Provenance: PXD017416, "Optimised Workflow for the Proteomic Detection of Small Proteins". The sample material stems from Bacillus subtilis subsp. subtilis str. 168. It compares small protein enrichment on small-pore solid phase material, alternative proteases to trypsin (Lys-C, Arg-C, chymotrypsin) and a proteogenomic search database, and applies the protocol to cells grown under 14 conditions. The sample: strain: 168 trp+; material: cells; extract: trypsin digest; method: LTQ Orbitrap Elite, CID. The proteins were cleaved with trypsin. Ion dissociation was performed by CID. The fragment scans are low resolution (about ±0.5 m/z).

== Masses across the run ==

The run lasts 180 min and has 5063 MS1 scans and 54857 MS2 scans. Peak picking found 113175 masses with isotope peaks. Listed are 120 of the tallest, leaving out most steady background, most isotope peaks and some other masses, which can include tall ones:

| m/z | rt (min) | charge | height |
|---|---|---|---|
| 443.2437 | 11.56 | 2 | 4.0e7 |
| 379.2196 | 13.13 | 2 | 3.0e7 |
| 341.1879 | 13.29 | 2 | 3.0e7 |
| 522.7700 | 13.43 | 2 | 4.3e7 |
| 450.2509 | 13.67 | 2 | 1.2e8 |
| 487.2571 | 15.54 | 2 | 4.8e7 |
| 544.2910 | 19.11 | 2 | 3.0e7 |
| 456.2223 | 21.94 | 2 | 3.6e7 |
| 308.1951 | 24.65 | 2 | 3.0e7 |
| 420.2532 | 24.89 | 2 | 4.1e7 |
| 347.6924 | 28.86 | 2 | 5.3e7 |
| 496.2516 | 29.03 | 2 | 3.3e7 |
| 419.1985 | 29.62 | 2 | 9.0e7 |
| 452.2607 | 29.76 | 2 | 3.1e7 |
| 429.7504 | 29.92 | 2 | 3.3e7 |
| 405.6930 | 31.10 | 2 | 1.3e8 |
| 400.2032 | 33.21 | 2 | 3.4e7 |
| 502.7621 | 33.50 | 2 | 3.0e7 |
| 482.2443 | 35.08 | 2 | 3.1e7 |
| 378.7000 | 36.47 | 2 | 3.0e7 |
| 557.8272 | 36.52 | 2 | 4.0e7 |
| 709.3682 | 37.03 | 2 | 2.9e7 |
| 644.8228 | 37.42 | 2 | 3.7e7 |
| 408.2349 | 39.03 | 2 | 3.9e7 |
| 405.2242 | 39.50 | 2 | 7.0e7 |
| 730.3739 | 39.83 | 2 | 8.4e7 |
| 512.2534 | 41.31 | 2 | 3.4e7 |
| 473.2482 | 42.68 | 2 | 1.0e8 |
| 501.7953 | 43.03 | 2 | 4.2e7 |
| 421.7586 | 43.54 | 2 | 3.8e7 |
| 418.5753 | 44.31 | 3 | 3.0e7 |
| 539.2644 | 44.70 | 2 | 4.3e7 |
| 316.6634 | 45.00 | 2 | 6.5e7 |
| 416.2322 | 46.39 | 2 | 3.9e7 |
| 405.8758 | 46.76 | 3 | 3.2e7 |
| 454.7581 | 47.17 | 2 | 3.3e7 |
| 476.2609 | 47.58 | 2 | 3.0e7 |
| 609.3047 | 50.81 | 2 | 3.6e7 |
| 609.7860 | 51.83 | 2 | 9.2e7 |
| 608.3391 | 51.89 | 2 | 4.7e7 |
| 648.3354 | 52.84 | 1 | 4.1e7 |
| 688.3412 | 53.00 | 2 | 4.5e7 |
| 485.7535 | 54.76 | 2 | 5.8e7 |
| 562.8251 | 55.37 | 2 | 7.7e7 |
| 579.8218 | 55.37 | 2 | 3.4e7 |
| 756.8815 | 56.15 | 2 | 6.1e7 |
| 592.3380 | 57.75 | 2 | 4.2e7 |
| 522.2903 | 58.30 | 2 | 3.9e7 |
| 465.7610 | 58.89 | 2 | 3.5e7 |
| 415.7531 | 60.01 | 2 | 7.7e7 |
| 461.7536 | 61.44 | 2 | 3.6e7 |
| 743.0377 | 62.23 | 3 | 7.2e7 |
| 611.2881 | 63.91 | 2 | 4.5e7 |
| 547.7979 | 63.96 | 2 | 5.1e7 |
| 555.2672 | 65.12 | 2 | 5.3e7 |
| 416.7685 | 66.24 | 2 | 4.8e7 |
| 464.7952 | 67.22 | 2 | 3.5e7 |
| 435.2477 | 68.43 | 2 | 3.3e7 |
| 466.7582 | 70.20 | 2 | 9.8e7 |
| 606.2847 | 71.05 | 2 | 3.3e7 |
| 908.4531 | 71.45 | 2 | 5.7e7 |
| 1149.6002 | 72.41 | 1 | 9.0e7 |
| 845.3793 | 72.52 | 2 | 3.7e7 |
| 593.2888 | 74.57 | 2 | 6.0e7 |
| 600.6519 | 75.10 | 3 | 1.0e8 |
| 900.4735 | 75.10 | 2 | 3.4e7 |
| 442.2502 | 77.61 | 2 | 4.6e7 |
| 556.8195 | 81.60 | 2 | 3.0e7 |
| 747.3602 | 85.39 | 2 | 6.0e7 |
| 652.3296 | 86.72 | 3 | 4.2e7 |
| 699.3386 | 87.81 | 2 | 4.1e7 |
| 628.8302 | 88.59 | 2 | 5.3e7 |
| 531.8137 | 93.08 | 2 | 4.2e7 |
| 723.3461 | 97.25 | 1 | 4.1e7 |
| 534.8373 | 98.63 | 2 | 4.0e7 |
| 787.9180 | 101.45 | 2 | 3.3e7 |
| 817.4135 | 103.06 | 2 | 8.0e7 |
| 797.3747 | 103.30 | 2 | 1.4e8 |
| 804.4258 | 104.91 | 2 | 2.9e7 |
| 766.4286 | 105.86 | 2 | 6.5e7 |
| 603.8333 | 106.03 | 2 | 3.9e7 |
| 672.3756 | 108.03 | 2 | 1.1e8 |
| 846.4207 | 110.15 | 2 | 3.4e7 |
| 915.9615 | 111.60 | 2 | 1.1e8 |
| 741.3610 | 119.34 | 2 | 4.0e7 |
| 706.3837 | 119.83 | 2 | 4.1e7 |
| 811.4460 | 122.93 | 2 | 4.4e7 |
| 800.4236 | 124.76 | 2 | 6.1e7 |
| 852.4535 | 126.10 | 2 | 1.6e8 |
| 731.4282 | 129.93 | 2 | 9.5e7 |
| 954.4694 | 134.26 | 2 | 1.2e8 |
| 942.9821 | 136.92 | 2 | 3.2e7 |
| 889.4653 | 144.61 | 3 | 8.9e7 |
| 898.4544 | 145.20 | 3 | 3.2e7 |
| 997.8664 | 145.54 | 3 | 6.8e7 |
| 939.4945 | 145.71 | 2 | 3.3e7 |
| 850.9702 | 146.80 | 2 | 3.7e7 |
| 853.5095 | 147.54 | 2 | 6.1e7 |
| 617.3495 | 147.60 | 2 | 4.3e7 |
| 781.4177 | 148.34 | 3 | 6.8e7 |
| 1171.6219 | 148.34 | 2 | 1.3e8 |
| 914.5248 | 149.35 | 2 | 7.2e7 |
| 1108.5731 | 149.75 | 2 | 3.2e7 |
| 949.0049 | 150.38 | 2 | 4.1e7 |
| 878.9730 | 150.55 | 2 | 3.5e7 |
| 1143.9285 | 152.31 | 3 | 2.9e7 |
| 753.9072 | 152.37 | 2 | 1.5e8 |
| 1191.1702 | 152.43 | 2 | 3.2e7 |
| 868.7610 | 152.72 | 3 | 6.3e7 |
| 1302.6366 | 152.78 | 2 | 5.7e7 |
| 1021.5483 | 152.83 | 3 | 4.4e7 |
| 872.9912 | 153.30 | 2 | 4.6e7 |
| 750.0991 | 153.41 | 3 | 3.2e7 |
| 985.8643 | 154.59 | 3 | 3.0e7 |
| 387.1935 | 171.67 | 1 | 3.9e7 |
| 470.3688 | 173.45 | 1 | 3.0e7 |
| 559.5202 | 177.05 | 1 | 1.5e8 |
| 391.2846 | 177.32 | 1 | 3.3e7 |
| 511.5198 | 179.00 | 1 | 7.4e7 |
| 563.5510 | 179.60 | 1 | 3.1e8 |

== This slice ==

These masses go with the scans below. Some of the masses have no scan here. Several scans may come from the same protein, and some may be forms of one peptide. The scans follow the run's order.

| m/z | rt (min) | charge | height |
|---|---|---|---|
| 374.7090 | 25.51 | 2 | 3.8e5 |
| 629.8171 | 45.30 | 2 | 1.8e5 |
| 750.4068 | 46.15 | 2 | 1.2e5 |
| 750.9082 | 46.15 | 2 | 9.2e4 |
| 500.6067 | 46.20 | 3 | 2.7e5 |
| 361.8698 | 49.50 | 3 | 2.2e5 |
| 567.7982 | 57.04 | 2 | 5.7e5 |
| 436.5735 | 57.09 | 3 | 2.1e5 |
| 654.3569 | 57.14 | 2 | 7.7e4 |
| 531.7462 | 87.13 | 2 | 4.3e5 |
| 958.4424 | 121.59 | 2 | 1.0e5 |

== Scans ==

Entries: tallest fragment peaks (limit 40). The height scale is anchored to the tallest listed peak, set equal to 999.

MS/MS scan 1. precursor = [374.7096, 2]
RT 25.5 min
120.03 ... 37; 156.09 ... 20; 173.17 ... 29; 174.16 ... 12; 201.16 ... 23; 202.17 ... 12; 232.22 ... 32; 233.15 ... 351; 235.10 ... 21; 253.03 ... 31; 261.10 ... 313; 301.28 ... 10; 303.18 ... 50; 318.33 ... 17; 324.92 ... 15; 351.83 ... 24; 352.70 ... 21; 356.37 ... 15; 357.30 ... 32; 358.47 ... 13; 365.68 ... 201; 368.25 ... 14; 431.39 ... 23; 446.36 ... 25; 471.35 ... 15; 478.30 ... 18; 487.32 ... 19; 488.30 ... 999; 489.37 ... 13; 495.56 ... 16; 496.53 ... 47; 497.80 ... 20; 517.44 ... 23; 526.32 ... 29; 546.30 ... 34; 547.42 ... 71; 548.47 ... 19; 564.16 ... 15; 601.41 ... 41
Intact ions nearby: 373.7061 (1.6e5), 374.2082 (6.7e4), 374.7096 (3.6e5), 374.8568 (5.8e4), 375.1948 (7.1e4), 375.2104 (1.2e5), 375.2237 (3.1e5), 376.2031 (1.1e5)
Peptide call: FLGQAGR, probability 0.99
Protein: Flagellar motor switch protein FliM (fliM, P23453)
Marked peaks: y2 232.22; y3 303.18; y4 431.39; y5 488.30; y6 601.41; b2 261.10; b4 446.36; b5 517.44; a2 233.15; precursor-H2O++ 365.68; y5 13C 489.37

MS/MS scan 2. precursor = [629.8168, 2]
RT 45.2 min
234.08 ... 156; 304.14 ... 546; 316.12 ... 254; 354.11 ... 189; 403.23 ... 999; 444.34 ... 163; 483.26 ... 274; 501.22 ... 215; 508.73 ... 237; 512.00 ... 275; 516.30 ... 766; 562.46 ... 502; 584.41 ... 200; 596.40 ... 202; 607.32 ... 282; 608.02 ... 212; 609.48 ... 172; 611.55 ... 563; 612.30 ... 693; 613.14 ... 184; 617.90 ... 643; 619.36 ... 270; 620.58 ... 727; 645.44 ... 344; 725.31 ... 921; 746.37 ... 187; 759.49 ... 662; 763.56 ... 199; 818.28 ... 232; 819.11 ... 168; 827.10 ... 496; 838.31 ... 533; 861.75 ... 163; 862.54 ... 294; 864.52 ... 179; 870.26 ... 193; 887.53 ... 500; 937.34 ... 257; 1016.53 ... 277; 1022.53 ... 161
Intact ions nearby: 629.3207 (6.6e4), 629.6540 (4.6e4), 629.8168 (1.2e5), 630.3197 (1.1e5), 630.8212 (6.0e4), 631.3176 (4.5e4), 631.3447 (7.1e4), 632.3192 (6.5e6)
Peptide call: ELEQNEIVER, probability 0.99
Protein: HTH-type transcriptional regulator YodB (yodB, O34844)
Marked peaks: y2 304.14; y3 403.23; y4 516.30; y5 645.44; y6 759.49; y7 887.53; y7++ 444.34; y8 1016.53; y8++ 508.73; b3-H2O 354.11; b4-NH3 483.26; b5-H2O 596.40; b6-H2O 725.31; precursor-H2O++ 620.58

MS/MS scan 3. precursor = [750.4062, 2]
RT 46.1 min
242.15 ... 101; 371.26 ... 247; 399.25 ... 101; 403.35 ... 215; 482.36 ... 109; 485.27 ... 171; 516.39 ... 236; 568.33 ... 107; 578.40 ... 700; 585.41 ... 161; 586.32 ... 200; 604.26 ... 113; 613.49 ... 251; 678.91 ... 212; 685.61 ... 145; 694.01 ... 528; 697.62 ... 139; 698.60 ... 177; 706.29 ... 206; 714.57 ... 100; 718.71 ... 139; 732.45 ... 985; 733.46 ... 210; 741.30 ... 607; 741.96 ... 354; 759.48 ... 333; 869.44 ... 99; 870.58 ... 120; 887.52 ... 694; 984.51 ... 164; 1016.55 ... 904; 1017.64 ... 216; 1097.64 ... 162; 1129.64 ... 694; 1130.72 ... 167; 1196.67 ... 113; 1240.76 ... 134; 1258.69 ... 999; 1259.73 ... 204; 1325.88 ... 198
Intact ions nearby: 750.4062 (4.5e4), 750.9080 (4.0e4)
Relative to scan 2, this peptide measures about 241.18 Da heavier. Recurring here: that scan's y3, y4, y6, y7 and y8.
Peptide call: LKELEQNEIVER, probability 0.99
Protein: HTH-type transcriptional regulator YodB (yodB, O34844)
Marked peaks: y3 403.35; y4 516.39; y6 759.48; y7 887.52; y8 1016.55; y9 1129.64; y10 1258.69; y11++ 694.01; b2 242.15; b3 371.26; b5 613.49; b8 984.51; b9 1097.64; b10 1196.67; b11 1325.88; y7-H2O 869.44; y7-NH3 870.58; y10-H2O 1240.76; a5 585.41; precursor-H2O++ 741.30; y8 13C 1017.64; y9 13C 1130.72; y10 13C 1259.73

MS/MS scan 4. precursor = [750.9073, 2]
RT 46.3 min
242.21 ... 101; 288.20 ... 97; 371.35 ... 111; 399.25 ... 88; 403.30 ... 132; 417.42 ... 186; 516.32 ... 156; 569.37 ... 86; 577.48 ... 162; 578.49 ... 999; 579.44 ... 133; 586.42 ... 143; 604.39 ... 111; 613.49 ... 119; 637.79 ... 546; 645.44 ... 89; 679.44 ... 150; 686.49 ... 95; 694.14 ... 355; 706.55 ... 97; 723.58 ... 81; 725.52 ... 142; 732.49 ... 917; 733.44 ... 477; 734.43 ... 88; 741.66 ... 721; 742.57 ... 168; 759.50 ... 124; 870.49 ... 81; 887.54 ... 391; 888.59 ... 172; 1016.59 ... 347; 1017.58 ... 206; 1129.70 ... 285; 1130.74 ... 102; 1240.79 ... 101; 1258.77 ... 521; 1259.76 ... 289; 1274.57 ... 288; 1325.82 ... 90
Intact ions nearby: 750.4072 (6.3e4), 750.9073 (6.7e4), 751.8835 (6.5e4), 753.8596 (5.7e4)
Peptide call: LKELEQNEIVER at M+1, probability 0.99
Protein: HTH-type transcriptional regulator YodB (yodB, O34844)
Marked peaks: y3 403.30; y4 516.32; y5 645.44; y6 759.50; y7 887.54; y8 1016.59; y9 1129.70; y10 1258.77; y11++ 694.14; b2 242.21; b3 371.35; b5 613.49; b11 1325.82; y7-NH3 870.49; y10-H2O 1240.79; b6-H2O 723.58; precursor-H2O++ 741.66; y7 13C 888.59; y8 13C 1017.58; y9 13C 1130.74; y10 13C 1259.76

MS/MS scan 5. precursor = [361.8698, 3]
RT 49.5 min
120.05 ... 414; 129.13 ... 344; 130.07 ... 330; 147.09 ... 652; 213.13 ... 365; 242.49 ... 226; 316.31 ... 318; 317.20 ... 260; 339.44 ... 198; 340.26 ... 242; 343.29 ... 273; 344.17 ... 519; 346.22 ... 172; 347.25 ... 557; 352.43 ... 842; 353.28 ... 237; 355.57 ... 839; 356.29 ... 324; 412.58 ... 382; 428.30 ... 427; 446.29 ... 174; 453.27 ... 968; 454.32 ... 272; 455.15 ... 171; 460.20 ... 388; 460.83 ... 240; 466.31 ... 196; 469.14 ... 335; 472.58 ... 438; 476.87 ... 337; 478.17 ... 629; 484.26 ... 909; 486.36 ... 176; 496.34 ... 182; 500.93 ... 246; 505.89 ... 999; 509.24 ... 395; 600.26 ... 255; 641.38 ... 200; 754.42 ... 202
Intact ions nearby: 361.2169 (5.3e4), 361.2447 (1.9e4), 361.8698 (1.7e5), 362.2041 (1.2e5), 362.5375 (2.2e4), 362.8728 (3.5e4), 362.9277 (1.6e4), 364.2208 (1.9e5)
Peptide call: QMNLIHSLK, probability 0.99
Protein: TPR repeat-containing protein YsoA (ysoA, P94569)
Marked peaks: y1 147.09; y3 347.25; y4 484.26; y4++ 242.49; y6++ 355.57; y8++ 478.17; b5 600.26; b8++ 469.14; y1-H2O 129.13; a3 346.22; b7++ or y7++ 412.58

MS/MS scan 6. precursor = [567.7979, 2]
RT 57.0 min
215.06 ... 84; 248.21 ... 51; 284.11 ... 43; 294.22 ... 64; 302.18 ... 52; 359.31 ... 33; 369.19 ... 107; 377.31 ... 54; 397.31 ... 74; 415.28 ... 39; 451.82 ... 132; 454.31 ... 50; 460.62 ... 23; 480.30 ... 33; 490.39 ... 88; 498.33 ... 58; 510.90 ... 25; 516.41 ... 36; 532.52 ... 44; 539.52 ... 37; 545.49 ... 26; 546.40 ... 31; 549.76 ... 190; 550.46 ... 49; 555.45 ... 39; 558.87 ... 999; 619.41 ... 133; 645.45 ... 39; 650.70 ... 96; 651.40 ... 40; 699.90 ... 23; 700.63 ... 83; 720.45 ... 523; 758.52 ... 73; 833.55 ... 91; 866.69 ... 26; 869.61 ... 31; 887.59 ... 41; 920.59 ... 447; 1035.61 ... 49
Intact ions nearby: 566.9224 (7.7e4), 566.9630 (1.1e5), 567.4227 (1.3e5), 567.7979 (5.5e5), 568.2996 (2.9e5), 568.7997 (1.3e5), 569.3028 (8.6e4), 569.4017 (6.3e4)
Peptide call: VDSLTEIETK, probability 0.99
Protein: Flagellar motor switch protein FliM (fliM, P23453)
Marked peaks: y2 248.21; y3 377.31; y4 490.39; y5 619.41; y6 720.45; y7 833.55; y8 920.59; y9 1035.61; b2 215.06; b3 302.18; b4 415.28; b5 516.41; b6 645.45; b7 758.52; b8 887.59; y3-H2O 359.31; y8-H2O++ 451.82; b3-H2O 284.11; b4-H2O 397.31; b5-H2O 498.33; b8-H2O 869.61; precursor-H2O++ 558.87

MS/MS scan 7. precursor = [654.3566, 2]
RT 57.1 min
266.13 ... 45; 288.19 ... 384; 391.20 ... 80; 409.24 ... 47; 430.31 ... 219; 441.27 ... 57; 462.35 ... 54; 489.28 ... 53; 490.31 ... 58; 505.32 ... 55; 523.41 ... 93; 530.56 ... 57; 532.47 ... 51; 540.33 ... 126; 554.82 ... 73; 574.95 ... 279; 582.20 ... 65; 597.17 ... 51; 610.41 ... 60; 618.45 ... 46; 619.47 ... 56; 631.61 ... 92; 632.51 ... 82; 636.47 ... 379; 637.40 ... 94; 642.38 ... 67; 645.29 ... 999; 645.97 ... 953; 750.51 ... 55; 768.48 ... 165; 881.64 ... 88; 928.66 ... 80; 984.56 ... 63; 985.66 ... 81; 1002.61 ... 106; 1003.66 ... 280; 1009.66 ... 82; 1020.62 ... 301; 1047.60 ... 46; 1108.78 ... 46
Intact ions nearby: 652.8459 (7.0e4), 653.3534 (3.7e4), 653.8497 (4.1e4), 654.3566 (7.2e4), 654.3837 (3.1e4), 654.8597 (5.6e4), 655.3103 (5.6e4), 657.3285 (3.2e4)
Peptide call: QAVQILDHDIR, probability 0.99
Protein: Flagellar motor switch protein FliM (fliM, P23453)
Marked peaks: y2 288.19; y7 881.64; y7++ 441.27; y8 1009.66; y8++ 505.32; y9 1108.78; y9++ 554.82; b9 1020.62; b4-H2O 409.24; b6-NH3 636.47; b9-H2O 1002.61; b9-NH3 1003.66; b5-NH3 or y4-NH3 523.41; y4 or b5 540.33; y6 or b7 768.48; precursor-H2O++ 645.29

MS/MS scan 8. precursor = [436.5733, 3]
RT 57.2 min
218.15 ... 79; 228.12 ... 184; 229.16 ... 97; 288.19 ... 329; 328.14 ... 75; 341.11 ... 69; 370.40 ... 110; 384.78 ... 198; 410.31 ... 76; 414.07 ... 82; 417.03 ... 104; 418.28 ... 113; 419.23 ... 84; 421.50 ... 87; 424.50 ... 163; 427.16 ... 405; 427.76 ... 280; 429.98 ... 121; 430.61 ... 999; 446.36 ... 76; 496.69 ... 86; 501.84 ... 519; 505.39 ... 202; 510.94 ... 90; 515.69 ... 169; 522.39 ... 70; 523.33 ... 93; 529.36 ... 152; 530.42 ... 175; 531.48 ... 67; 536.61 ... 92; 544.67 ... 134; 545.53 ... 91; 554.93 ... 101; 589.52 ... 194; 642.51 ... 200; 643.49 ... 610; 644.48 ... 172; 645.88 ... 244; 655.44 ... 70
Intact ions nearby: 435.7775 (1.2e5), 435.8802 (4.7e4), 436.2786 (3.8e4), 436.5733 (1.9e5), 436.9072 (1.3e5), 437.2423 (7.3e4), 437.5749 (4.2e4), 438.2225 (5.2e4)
Same neutral mass as scan 7, in a different charge state and at about the same time. Recurring here: that scan's y2, y8++ and y9++.
Peptide call: QAVQILDHDIR, probability 0.98
Protein: Flagellar motor switch protein FliM (fliM, P23453)
Marked peaks: y2 288.19; y5 655.44; y5++ 328.14; y8++ 505.39; y9++ 554.93; b4 427.16; b9++ 510.94; b4-NH3 410.31; b9-H2O++ 501.84; y6++ or b7++ 384.78; precursor-H2O+++ 430.61

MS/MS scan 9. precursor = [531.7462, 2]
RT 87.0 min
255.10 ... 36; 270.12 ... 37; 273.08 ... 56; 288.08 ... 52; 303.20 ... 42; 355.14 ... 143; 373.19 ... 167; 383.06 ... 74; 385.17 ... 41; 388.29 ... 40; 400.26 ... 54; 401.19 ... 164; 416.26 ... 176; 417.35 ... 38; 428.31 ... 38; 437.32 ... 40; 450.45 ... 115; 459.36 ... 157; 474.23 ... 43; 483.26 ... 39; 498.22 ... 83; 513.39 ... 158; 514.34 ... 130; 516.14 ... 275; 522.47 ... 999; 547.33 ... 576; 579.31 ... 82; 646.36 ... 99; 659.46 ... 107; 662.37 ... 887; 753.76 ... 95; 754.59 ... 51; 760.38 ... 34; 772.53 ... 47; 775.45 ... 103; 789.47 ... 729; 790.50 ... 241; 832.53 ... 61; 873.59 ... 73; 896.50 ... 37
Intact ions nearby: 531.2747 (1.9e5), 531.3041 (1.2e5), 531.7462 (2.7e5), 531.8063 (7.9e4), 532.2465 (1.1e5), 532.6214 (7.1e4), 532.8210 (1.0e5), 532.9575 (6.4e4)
Peptide call: DN[+0.9840]GIDPFGAR, probability 0.98
Protein: Lysine--tRNA ligase (lysS, P37477)
Marked peaks: y3 303.20; y4 450.45; y5 547.33; y6 662.37; y7 775.45; y7++ 388.29; y8 832.53; y9++ 474.23; b3 288.08; b4 401.19; b5 516.14; b7 760.38; b3-H2O 270.12; b4-H2O 383.06; b5-H2O 498.22; a4 373.19; precursor-H2O++ 522.47

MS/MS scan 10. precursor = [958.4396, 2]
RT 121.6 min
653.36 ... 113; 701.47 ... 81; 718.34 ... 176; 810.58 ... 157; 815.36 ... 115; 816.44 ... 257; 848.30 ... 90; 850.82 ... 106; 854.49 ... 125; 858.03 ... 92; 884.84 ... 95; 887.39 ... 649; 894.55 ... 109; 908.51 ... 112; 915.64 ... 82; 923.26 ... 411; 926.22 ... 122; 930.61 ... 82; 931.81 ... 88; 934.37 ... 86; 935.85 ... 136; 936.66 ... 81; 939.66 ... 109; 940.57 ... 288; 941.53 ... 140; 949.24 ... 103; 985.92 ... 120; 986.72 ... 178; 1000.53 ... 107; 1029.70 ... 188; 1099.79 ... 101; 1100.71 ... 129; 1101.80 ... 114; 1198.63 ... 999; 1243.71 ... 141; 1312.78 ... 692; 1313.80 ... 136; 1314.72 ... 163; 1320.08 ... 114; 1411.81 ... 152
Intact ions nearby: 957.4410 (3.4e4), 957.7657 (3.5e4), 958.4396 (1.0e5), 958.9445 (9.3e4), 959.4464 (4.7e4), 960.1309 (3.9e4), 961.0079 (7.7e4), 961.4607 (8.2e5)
Peptide call: IMMEVNPTIAYTMMDR, probability 0.99
Protein: Flagellar motor switch protein FliM (fliM, P23453)
Marked peaks: y5 653.36; y6 816.44; y7 887.39; y8 1000.53; y10 1198.63; y11 1312.78; y12 1411.81; b6 718.34; b7 815.36; b9 1029.70; b10 1100.71; b6-NH3 701.47; y11 13C 1313.80

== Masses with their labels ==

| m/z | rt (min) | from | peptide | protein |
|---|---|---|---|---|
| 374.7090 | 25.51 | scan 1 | FLGQAGR | fliM |
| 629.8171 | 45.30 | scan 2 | ELEQNEIVER | yodB |
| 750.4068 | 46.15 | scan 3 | LKELEQNEIVER | yodB |
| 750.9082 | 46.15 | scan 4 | LKELEQNEIVER at M+1 | yodB |
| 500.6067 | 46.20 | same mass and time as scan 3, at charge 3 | LKELEQNEIVER | yodB |
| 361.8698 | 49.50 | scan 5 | QMNLIHSLK | ysoA |
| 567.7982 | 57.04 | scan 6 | VDSLTEIETK | fliM |
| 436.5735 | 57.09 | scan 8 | QAVQILDHDIR | fliM |
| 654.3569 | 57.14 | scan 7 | QAVQILDHDIR | fliM |
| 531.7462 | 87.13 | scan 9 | DN[+0.9840]GIDPFGAR | lysS |
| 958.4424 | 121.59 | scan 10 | IMMEVNPTIAYTMMDR | fliM |

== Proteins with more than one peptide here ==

- Scans 1, 6, 7, 8 and 10: 4 peptides of Flagellar motor switch protein FliM (fliM, P23453). These scans cover residues 116-131, 143-152, 305-311 and 316-326 of its 332 residues.
- Scans 2, 3 and 4: 2 peptides of HTH-type transcriptional regulator YodB (yodB, O34844). These scans cover residues 54-65 of its 112 residues.